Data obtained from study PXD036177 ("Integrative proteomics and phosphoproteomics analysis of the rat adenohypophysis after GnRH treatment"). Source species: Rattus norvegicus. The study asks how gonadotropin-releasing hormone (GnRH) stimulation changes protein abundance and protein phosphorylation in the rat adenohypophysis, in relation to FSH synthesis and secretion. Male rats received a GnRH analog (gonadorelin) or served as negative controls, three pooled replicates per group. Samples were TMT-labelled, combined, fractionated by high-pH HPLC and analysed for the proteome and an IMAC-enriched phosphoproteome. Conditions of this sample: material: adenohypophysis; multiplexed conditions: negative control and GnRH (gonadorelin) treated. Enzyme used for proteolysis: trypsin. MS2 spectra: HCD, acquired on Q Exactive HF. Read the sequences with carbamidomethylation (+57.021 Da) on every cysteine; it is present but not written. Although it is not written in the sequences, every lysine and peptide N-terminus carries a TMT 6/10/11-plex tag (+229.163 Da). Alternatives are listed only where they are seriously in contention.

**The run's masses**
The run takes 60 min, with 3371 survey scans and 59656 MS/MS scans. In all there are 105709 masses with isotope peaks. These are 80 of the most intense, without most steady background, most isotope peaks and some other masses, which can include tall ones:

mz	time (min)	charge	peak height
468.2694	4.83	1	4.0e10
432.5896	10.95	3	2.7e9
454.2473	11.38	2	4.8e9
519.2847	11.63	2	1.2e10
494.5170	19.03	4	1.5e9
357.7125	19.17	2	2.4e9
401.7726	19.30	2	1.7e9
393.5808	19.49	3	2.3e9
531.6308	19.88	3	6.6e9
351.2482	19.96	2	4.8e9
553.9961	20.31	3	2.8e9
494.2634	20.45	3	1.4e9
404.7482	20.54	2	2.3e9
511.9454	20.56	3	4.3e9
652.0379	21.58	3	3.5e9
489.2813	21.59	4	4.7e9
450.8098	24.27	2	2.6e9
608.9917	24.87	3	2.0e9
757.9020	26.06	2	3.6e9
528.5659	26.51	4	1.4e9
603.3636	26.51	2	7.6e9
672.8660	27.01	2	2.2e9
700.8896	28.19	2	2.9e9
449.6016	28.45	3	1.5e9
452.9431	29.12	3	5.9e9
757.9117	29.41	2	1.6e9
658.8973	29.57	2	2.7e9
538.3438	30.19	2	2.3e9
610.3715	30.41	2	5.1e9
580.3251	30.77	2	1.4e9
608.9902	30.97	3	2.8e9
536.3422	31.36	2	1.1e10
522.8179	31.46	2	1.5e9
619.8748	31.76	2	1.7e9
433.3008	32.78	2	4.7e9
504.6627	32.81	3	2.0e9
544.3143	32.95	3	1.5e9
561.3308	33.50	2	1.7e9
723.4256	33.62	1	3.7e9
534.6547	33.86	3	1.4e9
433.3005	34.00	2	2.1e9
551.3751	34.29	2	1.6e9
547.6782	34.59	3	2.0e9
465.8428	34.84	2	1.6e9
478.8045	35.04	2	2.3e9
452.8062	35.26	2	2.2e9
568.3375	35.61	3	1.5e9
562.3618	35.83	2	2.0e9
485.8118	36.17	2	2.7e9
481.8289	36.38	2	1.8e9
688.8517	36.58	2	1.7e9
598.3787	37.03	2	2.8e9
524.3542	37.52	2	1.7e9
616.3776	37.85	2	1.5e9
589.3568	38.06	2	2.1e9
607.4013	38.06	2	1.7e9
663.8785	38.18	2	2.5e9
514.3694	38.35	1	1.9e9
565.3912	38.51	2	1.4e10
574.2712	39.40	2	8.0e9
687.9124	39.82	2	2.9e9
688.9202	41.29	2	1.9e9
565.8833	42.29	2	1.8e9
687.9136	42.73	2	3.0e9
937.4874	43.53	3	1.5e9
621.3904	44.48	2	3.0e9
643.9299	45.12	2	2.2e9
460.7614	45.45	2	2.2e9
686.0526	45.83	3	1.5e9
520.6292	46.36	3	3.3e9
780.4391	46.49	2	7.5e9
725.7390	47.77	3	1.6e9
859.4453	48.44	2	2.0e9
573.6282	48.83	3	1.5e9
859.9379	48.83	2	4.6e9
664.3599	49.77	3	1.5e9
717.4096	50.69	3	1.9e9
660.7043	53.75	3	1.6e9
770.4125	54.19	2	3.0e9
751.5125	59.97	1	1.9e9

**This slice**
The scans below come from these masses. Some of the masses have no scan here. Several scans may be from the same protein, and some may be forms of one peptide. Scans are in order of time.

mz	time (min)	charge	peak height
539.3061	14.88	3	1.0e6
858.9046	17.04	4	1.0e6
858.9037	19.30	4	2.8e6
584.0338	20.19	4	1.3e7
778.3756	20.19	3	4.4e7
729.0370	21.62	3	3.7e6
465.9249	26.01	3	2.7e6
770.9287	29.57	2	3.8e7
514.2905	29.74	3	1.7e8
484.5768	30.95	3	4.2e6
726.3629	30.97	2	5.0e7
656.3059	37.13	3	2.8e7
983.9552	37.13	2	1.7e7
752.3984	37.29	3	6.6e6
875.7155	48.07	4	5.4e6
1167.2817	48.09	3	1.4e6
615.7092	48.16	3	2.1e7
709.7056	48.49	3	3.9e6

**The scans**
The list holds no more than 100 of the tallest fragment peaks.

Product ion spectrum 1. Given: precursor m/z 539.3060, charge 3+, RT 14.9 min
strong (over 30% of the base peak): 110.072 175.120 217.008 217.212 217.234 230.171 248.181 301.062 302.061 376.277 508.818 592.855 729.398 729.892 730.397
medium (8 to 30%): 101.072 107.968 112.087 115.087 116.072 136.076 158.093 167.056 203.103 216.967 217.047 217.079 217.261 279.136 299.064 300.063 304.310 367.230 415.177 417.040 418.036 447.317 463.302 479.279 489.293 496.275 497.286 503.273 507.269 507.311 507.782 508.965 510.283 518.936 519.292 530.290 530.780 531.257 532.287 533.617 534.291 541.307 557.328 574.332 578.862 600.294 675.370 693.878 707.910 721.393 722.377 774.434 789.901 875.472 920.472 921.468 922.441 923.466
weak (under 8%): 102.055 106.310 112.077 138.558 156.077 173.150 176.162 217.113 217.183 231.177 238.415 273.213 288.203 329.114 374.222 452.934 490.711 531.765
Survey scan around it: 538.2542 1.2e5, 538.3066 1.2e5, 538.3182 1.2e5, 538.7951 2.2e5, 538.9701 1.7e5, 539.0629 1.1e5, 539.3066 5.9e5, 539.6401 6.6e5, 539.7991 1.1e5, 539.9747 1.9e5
Rank 1: GSEGVKPAPCR (prob. 0.99)
Source protein: Microtubule-actin crosslinking factor 1 (Macf1, M9MMM9)
Matched peaks: imm. E (102.055), imm. R-NH3 (112.087), y1-NH3 (158.093), y1 (175.120), tag ion (230.171), b2 (374.222), y3-NH3 (415.177), y6(2+) (479.279), b3 (503.273), b6(2+) (508.818), b7(2+) (557.328), b8(2+) (592.855), y5 (600.294), b10(2+) (721.393)

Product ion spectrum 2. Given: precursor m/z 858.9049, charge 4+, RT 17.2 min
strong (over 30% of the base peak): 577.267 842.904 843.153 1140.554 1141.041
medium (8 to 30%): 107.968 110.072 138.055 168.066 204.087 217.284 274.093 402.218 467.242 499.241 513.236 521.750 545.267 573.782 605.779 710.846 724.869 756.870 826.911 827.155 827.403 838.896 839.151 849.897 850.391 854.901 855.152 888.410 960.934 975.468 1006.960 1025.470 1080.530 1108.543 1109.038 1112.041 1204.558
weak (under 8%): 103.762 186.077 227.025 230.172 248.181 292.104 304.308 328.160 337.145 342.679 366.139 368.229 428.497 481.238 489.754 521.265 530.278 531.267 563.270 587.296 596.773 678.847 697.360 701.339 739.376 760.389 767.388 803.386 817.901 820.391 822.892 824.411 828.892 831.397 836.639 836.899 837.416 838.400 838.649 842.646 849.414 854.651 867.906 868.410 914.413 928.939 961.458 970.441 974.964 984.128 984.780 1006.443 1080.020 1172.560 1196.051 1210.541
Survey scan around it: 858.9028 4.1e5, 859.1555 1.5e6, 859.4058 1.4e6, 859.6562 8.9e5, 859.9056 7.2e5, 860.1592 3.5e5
Rank 1: GDQGPM[Oxidation]GHQGPIGQEGEP[Oxidation]GRPGSP[Oxidation]GLP[Oxidation]GM[Oxidation]P[Oxidation]GR (prob. 0.30)
Source protein: Collagen type IV alpha 2 chain (Col4a2, F1M6Q3), if the peptide is right
Matched peaks: imm. H (110.072), tag ion (230.172), y3-NH3 (328.160), b2 (402.218), b8(2+) (513.236), b3 (530.278), b9(2+) (577.267), b4 (587.296), b10-H2O(2+) (596.773), b10(2+) (605.779), b12(2+) (710.846), y15-CH4SO(2+) (724.869), y15(2+) (756.870), b6-CH4SO (767.388), b14(2+) (803.386), y17-CH4SO(2+) (817.901), b7-CH4SO (824.411), b6 (831.397), prec-CH4SO(4+) (842.904), prec-CH4SO(4+) 13C (843.153), y17(2+) (849.897), y17(2+) 13C (850.391), prec-NH3(4+) (854.651), prec-NH3(4+) 13C (854.901), prec-NH3(4+) 13C2 (855.152), b15(2+) (867.906), b15(2+) 13C (868.410), b7 (888.410), y18(2+) (914.413), b17(2+) (960.934), y20-CH4SO(2+) (974.964), y20-CH4SO(2+) 13C (975.468), y20(2+) (1006.960), b8 (1025.470), y23-CH4SO(2+) (1108.543), y23-CH4SO(2+) 13C (1109.038), y22(2+) (1112.041), y23(2+) (1140.554), b21(2+) (1172.560), y24-NH3(2+) (1196.051), y24(2+) (1204.558), b10 (1210.541)

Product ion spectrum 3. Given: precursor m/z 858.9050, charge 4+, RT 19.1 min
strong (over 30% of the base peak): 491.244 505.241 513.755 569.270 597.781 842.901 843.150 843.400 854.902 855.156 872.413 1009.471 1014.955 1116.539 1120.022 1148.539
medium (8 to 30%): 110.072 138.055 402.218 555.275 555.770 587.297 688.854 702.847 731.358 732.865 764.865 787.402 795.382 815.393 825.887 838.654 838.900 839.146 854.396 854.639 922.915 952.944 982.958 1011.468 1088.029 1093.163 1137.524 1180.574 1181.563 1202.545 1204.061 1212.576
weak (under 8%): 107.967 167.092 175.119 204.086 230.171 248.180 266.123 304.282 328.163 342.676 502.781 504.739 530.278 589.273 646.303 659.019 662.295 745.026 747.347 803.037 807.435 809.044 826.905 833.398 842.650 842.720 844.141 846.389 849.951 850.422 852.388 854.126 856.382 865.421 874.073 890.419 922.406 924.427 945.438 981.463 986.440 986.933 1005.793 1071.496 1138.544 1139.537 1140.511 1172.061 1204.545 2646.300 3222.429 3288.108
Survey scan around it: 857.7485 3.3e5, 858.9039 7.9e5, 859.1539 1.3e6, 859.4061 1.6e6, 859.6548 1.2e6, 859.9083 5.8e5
Rank 1: GDQGPMGHQGPIGQEGEP[Oxidation]GRP[Oxidation]GSP[Oxidation]GLP[Oxidation]GM[Oxidation]P[Oxidation]GR (prob. 0.70)
Source protein: Collagen type IV alpha 2 chain (Col4a2, F1M6Q3), if the peptide is right
Matched peaks: imm. H (110.072), y1 (175.119), tag ion (230.171), HQ internal (266.123), y3-NH3 (328.163), b2 (402.218), b8(2+) (505.241), b3 (530.278), b9(2+) (569.270), b4 (587.297), b10-NH3(2+) (589.273), b10(2+) (597.781), b11(2+) (646.303), y6 (662.295), b12(2+) (702.847), b13(2+) (731.358), y15-CH4SO(2+) (732.865), y15(2+) (764.865), b14(2+) (795.382), b6 (815.393), prec-CH4SO(4+) (842.901), prec-CH4SO(4+) 13C (843.150), prec-CH4SO(4+) 13C2 (843.400), y25(3+) (854.396), prec-NH3(4+) (854.639), b7 (872.413), y18-CH4SO(2+) (890.419), y18(2+) (922.406), b26(3+) (924.427), y9 (945.438), b17(2+) (952.944), y20-CH4SO(2+) (982.958), y19(2+) (986.440), y19(2+) 13C (986.933), b8 (1009.471), y20(2+) (1014.955), y21(2+) (1071.496), y22-CH4SO(2+) (1088.029), y23-CH4SO(2+) (1116.539), y22(2+) (1120.022), b9 (1137.524), y12-CH4SO (1138.544), y23-H2O(2+) (1139.537), y23(2+) (1148.539), y12 (1202.545), y24-NH3(2+) (1204.061), y24(2+) (1212.576)

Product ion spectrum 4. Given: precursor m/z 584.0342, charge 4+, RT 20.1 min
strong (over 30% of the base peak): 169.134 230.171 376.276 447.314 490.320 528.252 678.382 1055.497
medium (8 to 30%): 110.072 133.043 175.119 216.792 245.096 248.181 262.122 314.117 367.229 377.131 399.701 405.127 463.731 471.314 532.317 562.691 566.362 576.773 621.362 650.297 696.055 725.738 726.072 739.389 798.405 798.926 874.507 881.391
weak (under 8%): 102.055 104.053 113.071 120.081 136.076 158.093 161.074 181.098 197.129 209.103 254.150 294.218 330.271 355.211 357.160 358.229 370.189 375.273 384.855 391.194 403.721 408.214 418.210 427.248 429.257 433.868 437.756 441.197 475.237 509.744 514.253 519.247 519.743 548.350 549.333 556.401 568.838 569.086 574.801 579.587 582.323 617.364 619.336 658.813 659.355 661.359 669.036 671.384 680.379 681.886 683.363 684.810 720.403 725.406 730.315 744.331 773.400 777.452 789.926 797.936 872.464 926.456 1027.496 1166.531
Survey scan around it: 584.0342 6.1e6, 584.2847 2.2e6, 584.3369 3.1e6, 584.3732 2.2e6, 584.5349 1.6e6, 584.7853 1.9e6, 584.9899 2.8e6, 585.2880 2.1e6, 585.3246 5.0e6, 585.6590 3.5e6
Rank 1: HSQTDQEPM[Oxidation]CPVGMNK (prob. 0.99)
Source protein: Collagen type IV alpha 2 chain (Col4a2, F1M6Q3)
Matched peaks: imm. E (102.055), imm. M (104.053), imm. H (110.072), imm. C(cam) (133.043), PV-CO internal (169.134), PV internal (197.129), tag ion (230.171), PM[Oxidation] internal (245.096), PVG internal (254.150), CPV internal (357.160), b1 (367.229), y1 (376.276), b5(2+) (399.701), PM[Oxidation]C internal (405.127), y6(2+) (437.756), b6(2+) (463.731), y2 (490.320), b7-H2O(2+) (519.247), b7-NH3(2+) (519.743), b7(2+) (528.252), b8(2+) (576.773), b3 (582.323), y3 (621.362), b9(2+) (650.297), y4-NH3 (661.359), y4 (678.382), b4 (683.363), b10(2+) (730.315), y5 (777.452), b5 (798.405), y6 (874.507), b6 (926.456), a7 (1027.496), b7 (1055.497)
Apparently also in the isolation window: DVTNNVHYENYR (3+, m/z 584.96): y1 (175.119), b4 (659.355), y5 (744.331), b5 (773.400), b6 (872.464), y6 (881.391)

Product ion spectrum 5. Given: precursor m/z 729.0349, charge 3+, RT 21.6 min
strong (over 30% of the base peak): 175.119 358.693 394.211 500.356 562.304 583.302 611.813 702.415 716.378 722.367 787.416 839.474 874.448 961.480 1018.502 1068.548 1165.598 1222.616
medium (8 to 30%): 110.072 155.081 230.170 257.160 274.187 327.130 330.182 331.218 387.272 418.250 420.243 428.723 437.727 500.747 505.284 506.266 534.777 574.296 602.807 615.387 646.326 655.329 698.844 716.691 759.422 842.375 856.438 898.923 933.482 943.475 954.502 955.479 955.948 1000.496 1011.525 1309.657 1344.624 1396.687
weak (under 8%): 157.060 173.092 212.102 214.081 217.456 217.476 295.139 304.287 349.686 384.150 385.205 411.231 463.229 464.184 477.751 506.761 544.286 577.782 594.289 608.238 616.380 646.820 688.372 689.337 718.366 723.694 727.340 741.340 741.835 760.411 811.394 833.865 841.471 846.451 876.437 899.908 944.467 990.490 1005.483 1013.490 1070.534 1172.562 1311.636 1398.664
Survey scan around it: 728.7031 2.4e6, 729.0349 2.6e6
Rank 1: no confident match

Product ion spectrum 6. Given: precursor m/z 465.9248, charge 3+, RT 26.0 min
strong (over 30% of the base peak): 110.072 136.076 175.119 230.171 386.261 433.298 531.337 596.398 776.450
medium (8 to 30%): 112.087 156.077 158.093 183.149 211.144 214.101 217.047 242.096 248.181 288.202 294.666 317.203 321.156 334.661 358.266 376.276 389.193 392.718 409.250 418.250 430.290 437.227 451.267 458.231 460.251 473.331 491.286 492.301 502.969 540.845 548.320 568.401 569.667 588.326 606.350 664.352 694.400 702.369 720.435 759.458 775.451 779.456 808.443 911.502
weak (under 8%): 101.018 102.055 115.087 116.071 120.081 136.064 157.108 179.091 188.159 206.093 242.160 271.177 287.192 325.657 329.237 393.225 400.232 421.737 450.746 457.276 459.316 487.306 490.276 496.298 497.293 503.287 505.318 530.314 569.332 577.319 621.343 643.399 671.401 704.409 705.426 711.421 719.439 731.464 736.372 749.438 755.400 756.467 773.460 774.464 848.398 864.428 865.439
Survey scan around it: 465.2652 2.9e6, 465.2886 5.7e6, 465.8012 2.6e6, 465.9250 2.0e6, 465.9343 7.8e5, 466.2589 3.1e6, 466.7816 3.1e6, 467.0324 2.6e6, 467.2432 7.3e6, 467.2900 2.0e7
Rank 1: STLYNHYLR (prob. 0.99)
Source protein: Transcription factor RFX3 (Rfx3, A0A8I6AF97)
Matched peaks: imm. H (110.072), imm. R-NH3 (112.087), imm. Y (136.076), y1-H2O (157.108), y1-NH3 (158.093), y1 (175.119), tag ion (230.171), y2-NH3 (271.177), y2 (288.202), y4(2+) (294.666), b1 (317.203), b2 (418.250), y3 (451.267), prec-NH3(3+) (460.251), b3 (531.337), y4 (588.326), b4 (694.400), y5 (702.369), b5 (808.443), y6-NH3 (848.398), y6 (865.439)

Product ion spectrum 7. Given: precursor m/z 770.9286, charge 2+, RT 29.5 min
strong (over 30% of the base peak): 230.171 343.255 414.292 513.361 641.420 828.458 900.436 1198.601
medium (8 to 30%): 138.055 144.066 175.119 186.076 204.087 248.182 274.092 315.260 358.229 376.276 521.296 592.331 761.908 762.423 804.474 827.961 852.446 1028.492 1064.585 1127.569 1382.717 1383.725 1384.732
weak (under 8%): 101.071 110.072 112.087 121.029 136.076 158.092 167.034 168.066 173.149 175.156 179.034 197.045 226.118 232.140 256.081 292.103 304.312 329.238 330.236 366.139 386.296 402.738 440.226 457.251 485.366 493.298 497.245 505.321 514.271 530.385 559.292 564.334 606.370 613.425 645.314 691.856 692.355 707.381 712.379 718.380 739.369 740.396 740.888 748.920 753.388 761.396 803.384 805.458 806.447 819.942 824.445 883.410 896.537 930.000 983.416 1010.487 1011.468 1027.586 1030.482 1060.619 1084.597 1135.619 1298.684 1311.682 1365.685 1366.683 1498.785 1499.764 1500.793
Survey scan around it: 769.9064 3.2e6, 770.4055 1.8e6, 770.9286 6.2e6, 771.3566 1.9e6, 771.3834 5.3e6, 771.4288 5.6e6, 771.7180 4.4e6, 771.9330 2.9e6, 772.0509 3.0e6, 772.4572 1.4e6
Rank 1: IAVQPGTMGPQGR (prob. 0.99)
Source protein: Collagen type IV alpha 2 chain (Col4a2, F1M6Q3)
Matched peaks: imm. Q (101.071), imm. R-NH3 (112.087), y1-NH3 (158.092), y1 (175.119), tag ion (230.171), y2 (232.140), a1 (315.260), b1 (343.255), a2 (386.296), b2 (414.292), y4-NH3 (440.226), y4 (457.251), a3 (485.366), y5-NH3 (497.245), b3 (513.361), y5 (514.271), a4 (613.425), b4 (641.420), y6 (645.314), y8 (803.384), y9-NH3 (883.410), b7 (896.537), y9 (900.436), y10-H2O (1010.487), y10-NH3 (1011.468), b8 (1027.586), y10 (1028.492), b9 (1084.597), y11 (1127.569), y12 (1198.601)

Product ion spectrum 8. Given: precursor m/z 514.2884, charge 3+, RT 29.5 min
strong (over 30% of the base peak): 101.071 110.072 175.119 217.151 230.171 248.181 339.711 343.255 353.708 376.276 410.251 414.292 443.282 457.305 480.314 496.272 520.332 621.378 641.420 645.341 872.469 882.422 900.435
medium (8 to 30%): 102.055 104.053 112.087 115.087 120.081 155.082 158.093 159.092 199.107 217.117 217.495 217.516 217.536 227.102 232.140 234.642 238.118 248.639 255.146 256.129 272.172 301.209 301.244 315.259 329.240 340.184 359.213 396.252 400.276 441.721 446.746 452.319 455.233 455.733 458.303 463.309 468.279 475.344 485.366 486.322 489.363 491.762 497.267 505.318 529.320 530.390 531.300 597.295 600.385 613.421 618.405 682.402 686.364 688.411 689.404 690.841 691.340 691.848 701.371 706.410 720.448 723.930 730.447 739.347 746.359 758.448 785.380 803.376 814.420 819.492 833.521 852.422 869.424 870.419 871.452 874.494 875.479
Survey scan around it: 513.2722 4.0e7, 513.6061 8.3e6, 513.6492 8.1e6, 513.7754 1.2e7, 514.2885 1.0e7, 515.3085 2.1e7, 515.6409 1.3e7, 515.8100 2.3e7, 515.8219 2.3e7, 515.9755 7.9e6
Same neutral mass as scan 7, in a different charge state and at about the same time. Recurring here: scan 7's b1, b2, b4, y1, y2, y8 and y9.
Rank 1: IAVQPGTMGPQGR (prob. 0.99)
Source protein: Collagen type IV alpha 2 chain (Col4a2, F1M6Q3)
Matched peaks: imm. Q (101.071), imm. M (104.053), imm. R-NH3 (112.087), y1-NH3 (158.093), y1 (175.119), tag ion (230.171), y2 (232.140), PGT-H2O internal (238.118), PGT internal (256.129), a1 (315.259), b1 (343.255), b2 (414.292), y9-H2O(2+) (441.721), a3 (485.366), a4 (613.421), b4 (641.420), y7 (746.359), y8-H2O (785.380), y8 (803.376), y9-H2O (882.422), y9 (900.435)
Apparently also in the isolation window: IHPELVTGSK (3+, m/z 513.65): y1 (376.276), y2 (463.309), b2 (480.314), y3 (520.332), y4 (621.378), b4 (706.410), y5 (720.448), b5 (819.492)

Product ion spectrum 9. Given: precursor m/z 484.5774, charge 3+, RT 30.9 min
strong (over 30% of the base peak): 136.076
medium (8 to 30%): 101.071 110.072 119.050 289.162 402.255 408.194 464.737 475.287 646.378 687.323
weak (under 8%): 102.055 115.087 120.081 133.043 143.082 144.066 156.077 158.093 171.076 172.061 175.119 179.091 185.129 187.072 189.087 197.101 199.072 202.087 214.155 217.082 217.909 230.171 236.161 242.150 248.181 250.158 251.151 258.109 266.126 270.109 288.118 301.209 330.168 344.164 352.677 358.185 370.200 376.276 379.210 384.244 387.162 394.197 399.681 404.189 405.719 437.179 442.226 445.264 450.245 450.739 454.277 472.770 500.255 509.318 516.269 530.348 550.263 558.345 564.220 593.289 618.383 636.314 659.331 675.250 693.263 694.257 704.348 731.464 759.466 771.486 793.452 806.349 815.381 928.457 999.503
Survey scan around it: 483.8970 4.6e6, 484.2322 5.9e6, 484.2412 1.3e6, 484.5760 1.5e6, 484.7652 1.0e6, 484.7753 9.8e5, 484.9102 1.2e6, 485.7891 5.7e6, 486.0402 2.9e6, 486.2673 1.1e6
Rank 1: ATPFIECN[Deamidated]GGR (prob. 0.99)
Source protein: Collagen type IV alpha 2 chain (Col4a2, F1M6Q3)
Matched peaks: imm. E (102.055), imm. F (120.081), imm. C(cam) (133.043), y1-NH3 (158.093), y1 (175.119), tag ion (230.171), y3 (289.162), b1 (301.209), b2-H2O (384.244), y4-NH3 (387.162), b2 (402.255), y4 (404.189), y5 (564.220), a4 (618.383), b4 (646.378), y6-H2O (675.250), y6 (693.263), a5 (731.464), b5 (759.466), y7 (806.349)

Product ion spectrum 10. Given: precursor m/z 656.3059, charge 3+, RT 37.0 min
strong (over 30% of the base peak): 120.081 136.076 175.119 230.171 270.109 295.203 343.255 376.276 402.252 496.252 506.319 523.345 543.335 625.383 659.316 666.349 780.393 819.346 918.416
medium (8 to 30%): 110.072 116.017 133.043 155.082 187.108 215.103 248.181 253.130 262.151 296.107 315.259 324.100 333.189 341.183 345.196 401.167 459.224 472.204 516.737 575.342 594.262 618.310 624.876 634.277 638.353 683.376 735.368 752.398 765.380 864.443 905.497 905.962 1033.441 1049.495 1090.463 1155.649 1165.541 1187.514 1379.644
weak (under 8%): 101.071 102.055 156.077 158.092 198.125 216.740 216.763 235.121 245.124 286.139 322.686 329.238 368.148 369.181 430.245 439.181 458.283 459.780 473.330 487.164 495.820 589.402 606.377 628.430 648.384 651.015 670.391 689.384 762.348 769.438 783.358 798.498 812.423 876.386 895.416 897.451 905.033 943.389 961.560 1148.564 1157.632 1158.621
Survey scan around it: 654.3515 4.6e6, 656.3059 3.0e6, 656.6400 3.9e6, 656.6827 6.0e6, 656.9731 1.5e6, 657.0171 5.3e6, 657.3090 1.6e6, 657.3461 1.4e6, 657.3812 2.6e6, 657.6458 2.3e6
Rank 1: LYCNPGDVCYYASR (prob. 0.99)
Source protein: Collagen type IV alpha 2 chain (Col4a2, F1M6Q3)
Matched peaks: imm. C(cam) (133.043), imm. Y (136.076), y1-NH3 (158.092), y1 (175.119), tag ion (230.171), y2-NH3 (245.124), y2 (262.151), PGD internal (270.109), a1 (315.259), y3 (333.189), b1 (343.255), y6-H2O(2+) (401.167), CYY internal (487.164), y4 (496.252), b2 (506.319), y10(2+) (594.262), a3 (638.353), y5 (659.316), b3 (666.349), a4 (752.398), b4 (780.393), y6 (819.346), y7 (918.416), y8 (1033.441), b7 (1049.495), y9 (1090.463), b8 (1148.564), y10 (1187.514)

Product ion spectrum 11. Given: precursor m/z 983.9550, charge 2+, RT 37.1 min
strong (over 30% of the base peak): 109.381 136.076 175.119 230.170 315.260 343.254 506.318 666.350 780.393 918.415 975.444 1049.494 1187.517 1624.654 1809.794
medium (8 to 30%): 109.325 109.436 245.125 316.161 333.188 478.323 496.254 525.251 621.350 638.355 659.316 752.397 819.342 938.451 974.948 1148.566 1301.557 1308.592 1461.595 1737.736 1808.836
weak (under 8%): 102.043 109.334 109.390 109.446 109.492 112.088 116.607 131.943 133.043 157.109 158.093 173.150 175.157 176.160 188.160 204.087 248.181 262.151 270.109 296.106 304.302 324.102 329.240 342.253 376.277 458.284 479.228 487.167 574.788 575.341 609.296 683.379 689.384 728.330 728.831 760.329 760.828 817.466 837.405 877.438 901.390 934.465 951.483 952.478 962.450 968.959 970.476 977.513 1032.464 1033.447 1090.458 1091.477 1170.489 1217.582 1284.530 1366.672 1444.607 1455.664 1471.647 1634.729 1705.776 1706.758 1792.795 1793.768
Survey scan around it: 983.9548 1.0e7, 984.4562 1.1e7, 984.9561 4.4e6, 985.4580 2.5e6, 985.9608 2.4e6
The same neutral mass as scan 10, at another charge and at about the same time. Shared peaks include that scan's y3, y4, y5, y6, y7, y8, y9 and y10.
Rank 1: LYCNPGDVCYYASR (prob. 0.99)
Source protein: Collagen type IV alpha 2 chain (Col4a2, F1M6Q3)
Matched peaks: imm. R-NH3 (112.088), imm. C(cam) (133.043), imm. Y (136.076), y1-H2O (157.109), y1-NH3 (158.093), y1 (175.119), tag ion (230.170), y2-NH3 (245.125), y2 (262.151), PGD internal (270.109), YC-CO internal (296.106), a1 (315.260), y3-NH3 (316.161), YC internal (324.102), y3 (333.188), b1 (343.254), a2 (478.323), y4-NH3 (479.228), CYY internal (487.167), y4 (496.254), b2 (506.318), a3 (638.355), y5 (659.316), b3 (666.350), a4 (752.397), b4 (780.393), y6 (819.342), b5 (877.438), y7-NH3 (901.390), y7 (918.415), b6 (934.465), prec-H2O(2+) (974.948), prec-NH3(2+) (975.444), b7-NH3 (1032.464), y8 (1033.447), b7 (1049.494), y9 (1090.458), b8 (1148.566), y10-NH3 (1170.489), y10 (1187.517), y11-NH3 (1284.530), y11 (1301.557), b9 (1308.592), y12 (1461.595), b10 (1471.647), y13 (1624.654), b11 (1634.729), b12 (1705.776), b13 (1792.795)

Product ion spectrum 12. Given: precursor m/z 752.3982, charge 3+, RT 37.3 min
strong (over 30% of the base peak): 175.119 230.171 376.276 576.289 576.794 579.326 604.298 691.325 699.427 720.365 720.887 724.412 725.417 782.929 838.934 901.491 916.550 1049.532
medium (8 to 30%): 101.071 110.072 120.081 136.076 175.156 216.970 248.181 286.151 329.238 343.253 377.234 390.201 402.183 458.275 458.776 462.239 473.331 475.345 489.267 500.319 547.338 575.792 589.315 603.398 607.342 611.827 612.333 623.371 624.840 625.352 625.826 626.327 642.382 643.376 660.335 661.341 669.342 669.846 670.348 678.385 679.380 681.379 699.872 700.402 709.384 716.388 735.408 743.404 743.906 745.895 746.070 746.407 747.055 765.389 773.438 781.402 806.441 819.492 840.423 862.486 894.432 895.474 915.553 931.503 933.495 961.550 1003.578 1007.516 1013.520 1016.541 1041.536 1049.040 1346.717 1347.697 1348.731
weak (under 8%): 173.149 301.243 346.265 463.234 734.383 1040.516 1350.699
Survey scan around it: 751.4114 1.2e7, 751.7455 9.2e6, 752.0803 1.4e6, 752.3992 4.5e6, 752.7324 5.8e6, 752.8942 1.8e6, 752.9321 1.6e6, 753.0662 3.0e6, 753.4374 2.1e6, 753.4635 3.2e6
Rank 1: CVSDKEALEADLYQR (prob. 0.99)
Source protein: DNA repair protein XRCC4 (Xrcc4, A0A8I5Y5Z6)
Matched peaks: imm. Q (101.071), imm. Y (136.076), y1 (175.119), tag ion (230.171), y2-NH3 (286.151), b1 (390.201), b2 (489.267), y4 (579.326), b6(2+) (589.315), y10(2+) (604.298), b7(2+) (624.840), b8(2+) (681.379), b4 (691.325), b9(2+) (745.895), y6 (765.389), y11(2+) (782.929), b11(2+) (838.934), y7 (894.432), b12(2+) (895.474), y14(2+) (933.495), y8 (1007.516)

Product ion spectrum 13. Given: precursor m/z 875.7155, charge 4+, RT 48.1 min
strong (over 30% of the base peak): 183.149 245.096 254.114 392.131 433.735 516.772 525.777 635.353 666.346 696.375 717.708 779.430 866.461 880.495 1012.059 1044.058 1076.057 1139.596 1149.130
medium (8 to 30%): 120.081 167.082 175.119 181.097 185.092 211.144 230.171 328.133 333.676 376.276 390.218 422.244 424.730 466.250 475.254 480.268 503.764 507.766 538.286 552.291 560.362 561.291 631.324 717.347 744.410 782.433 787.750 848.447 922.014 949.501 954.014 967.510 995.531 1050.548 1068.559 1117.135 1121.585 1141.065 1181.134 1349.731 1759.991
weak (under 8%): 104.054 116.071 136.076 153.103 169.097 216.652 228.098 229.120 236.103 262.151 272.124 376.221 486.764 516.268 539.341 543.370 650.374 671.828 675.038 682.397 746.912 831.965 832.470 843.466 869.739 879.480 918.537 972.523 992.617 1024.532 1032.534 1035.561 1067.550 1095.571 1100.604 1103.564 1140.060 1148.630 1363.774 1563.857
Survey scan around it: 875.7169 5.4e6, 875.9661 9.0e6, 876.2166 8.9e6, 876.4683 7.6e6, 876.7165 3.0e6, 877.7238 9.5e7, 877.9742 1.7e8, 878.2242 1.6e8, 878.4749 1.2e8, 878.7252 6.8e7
Rank 1: SYWLSTTAPLPM[Oxidation]M[Oxidation]PVAEEEIKPYISR (prob. 0.99)
Source protein: Collagen type IV alpha 2 chain (Col4a2, F1M6Q3)
Matched peaks: imm. M (104.054), imm. Y (136.076), AP internal (169.097), y1 (175.119), PL-CO internal (183.149), PL internal (211.144), tag ion (230.171), PM[Oxidation] internal (245.096), y2 (262.151), PM[Oxidation]M[Oxidation] internal (392.131), b2 (480.268), y5 (635.353), b3 (666.346), y9(2+) (682.397), y16(3+) (717.708), y10(2+) (746.912), b4 (779.430), y11(2+) (782.433), y18(3+) (787.750), y12(2+) (831.965), y12(2+) 13C (832.470), b5-H2O (848.447), b5 (866.461), y13(2+) (880.495), y14-CH4SO(2+) (922.014), b6-H2O (949.501), y14(2+) (954.014), b6 (967.510), y6 (992.617), y16-CH4SO(2+) (1044.058), b7-H2O (1050.548), y16-NH3(2+) (1067.550), b7 (1068.559), y16(2+) (1076.057), b8-H2O (1121.585), b8 (1139.596), y18-CH4SO(2+) (1149.130), y18(2+) (1181.134), b10 (1349.731), y9 (1363.774), y11 (1563.857), y13 (1759.991)

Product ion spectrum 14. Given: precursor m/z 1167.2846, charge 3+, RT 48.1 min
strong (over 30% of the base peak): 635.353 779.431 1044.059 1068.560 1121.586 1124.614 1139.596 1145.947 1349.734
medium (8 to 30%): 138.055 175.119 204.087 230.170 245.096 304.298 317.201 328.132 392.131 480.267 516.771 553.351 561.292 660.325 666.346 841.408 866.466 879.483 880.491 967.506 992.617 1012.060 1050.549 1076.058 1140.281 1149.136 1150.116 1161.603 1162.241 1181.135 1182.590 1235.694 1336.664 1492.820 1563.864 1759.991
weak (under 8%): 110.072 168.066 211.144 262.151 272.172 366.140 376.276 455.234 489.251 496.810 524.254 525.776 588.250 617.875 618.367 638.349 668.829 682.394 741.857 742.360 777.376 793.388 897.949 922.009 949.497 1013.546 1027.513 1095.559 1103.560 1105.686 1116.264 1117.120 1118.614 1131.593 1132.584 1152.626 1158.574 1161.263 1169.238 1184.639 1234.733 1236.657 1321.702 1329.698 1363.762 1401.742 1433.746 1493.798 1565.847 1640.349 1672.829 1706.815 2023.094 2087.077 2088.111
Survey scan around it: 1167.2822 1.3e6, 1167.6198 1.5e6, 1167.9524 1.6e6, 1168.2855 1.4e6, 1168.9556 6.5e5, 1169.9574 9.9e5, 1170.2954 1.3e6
Same neutral mass as scan 13, in a different charge state and at about the same time. The peaks in common include scan 13's y6, y9, y9(2+), y11, y13, y13(2+), y16(2+) and y18(2+).
Rank 1: SYWLSTTAPLPM[Oxidation]M[Oxidation]PVAEEEIKPYISR (prob. 0.99)
Source protein: Collagen type IV alpha 2 chain (Col4a2, F1M6Q3)
Matched peaks: y1 (175.119), PL internal (211.144), tag ion (230.170), PM[Oxidation] internal (245.096), y2 (262.151), b1 (317.201), PM[Oxidation]M[Oxidation] internal (392.131), PLPM[Oxidation] internal (455.234), b2 (480.267), y6(2+) (496.810), y7(2+) (553.351), PM[Oxidation]M[Oxidation]PV internal (588.250), y8(2+) (617.875), y5 (635.353), a3 (638.349), b3 (666.346), y9(2+) (682.394), b4 (779.431), b5 (866.466), y13(2+) (880.491), b6-H2O (949.497), b6 (967.506), y6 (992.617), y15(2+) (1027.513), y16-CH4SO(2+) (1044.059), b7-H2O (1050.549), b7 (1068.560), y16(2+) (1076.058), y7 (1105.686), b8-H2O (1121.586), y17(2+) (1132.584), b8 (1139.596), prec-CH4SO(3+) (1145.947), prec-H2O(3+) (1161.263), prec-NH3(3+) (1161.603), y18(2+) (1181.135), y8 (1234.733), b9 (1236.657), b10 (1349.734), y9 (1363.762), y10 (1492.820), y11 (1563.864), y13 (1759.991)

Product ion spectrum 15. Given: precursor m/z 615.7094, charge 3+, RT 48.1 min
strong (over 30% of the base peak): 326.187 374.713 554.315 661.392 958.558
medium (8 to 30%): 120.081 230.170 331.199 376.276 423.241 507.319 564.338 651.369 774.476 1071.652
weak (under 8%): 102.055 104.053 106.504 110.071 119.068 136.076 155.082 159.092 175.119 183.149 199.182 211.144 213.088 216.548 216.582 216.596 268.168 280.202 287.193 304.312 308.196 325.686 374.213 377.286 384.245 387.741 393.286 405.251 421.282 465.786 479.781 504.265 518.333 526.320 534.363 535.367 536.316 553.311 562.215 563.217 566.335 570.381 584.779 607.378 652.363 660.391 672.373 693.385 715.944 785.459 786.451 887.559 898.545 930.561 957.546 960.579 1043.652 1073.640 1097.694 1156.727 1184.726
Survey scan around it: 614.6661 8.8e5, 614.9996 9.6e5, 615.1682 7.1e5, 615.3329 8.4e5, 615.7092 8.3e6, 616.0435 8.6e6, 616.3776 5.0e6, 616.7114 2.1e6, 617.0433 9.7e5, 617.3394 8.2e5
Rank 1: GPP[Oxidation]GPPPLILPGMK (prob. 0.75)
Source protein: Collagen type IV alpha 2 chain (Col4a2, F1M6Q3), if the peptide is right
Matched peaks: imm. M (104.053), GP internal (155.082), PL-CO internal (183.149), PL internal (211.144), tag ion (230.170), LPG internal (268.168), b1 (287.193), PPL internal (308.196), y4(2+) (331.199), y1 (376.276), b2 (384.245), y5(2+) (387.741), PPPL internal (405.251), PPLI internal (421.282), y2 (507.319), PPPLI internal (518.333), a4 (526.320), PPLIL internal (534.363), b4 (554.315), y3 (564.338), b5 (651.369), y4 (661.392), y5 (774.476), y6 (887.559), a8 (930.561), b8 (958.558), a9 (1043.652), b9 (1071.652), y8 (1097.694), a10 (1156.727), b10 (1184.726)

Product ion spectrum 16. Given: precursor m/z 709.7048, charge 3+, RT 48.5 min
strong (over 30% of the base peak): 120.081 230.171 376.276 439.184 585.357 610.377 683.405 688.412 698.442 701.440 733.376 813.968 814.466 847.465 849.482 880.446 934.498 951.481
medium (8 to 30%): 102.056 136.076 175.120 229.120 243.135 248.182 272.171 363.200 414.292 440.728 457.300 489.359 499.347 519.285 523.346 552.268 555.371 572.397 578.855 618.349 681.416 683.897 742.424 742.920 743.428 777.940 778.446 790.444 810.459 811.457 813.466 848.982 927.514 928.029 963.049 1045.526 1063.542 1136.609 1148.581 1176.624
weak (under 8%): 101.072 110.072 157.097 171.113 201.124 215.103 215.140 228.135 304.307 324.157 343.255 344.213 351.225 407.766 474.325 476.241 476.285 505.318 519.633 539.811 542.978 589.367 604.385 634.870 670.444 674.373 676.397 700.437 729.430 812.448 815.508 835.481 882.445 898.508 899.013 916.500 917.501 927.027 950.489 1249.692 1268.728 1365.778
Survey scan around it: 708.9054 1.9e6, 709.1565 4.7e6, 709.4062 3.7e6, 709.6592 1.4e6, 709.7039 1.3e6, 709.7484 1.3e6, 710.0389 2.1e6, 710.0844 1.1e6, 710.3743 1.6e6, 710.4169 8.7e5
Rank 1: TGMVDFALESGGGSILSTR (prob. 0.99)
Source protein: Sad1 and UNC84 domain containing 1 (Sun1, A0A8I6A5F2)
Matched peaks: imm. E (102.056), imm. F (120.081), y1 (175.120), tag ion (230.171), y3 (363.200), y4 (476.285), b3 (519.285), y5 (589.367), b4 (618.349), y6 (676.397), b5 (733.376), y8 (790.444), y9 (847.465), b6 (880.446), y10 (934.498), b7 (951.481), y11-H2O (1045.526), y11 (1063.542), y12 (1176.624)

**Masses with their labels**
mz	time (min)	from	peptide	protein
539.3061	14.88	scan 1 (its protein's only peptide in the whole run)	GSEGVKPAPCR	Macf1 (rests on one peptide)
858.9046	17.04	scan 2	GDQGPM[Oxidation]GHQGPIGQEGEP[Oxidation]GRPGSP[Oxidation]GLP[Oxidation]GM[Oxidation]P[Oxidation]GR (only a guess)	Col4a2, if the peptide is right
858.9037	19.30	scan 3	GDQGPMGHQGPIGQEGEP[Oxidation]GRP[Oxidation]GSP[Oxidation]GLP[Oxidation]GM[Oxidation]P[Oxidation]GR (uncertain)	Col4a2, if the peptide is right
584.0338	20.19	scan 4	HSQTDQEPM[Oxidation]CPVGMNK	Col4a2
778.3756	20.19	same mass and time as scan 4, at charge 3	HSQTDQEPM[Oxidation]CPVGMNK	Col4a2
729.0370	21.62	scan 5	unknown	-
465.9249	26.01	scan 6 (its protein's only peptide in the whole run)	STLYNHYLR	Rfx3 (rests on one peptide)
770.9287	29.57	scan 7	IAVQPGTMGPQGR	Col4a2
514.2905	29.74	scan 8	IAVQPGTMGPQGR	Col4a2
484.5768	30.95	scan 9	ATPFIECN[Deamidated]GGR	Col4a2
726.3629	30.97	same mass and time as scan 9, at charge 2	ATPFIECN[Deamidated]GGR	Col4a2
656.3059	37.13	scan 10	LYCNPGDVCYYASR	Col4a2
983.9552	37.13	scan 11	LYCNPGDVCYYASR	Col4a2
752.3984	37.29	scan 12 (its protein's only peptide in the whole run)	CVSDKEALEADLYQR	Xrcc4 (rests on one peptide)
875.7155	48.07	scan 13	SYWLSTTAPLPM[Oxidation]M[Oxidation]PVAEEEIKPYISR	Col4a2
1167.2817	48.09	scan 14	SYWLSTTAPLPM[Oxidation]M[Oxidation]PVAEEEIKPYISR	Col4a2
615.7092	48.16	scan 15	GPP[Oxidation]GPPPLILPGMK (uncertain)	Col4a2, if the peptide is right
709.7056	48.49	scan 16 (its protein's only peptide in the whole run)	TGMVDFALESGGGSILSTR	Sun1 (rests on one peptide)

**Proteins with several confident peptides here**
- Scans 4, 7, 8, 9, 10, 11, 13 and 14: 5 peptides of Collagen type IV alpha 2 chain (Col4a2, F1M6Q3). These scans cover residues 1392-1404, 1490-1505, 1542-1555, 1559-1584 and 1647-1657 of its 1707 residues. Scans 2, 3 and 15 may belong here too.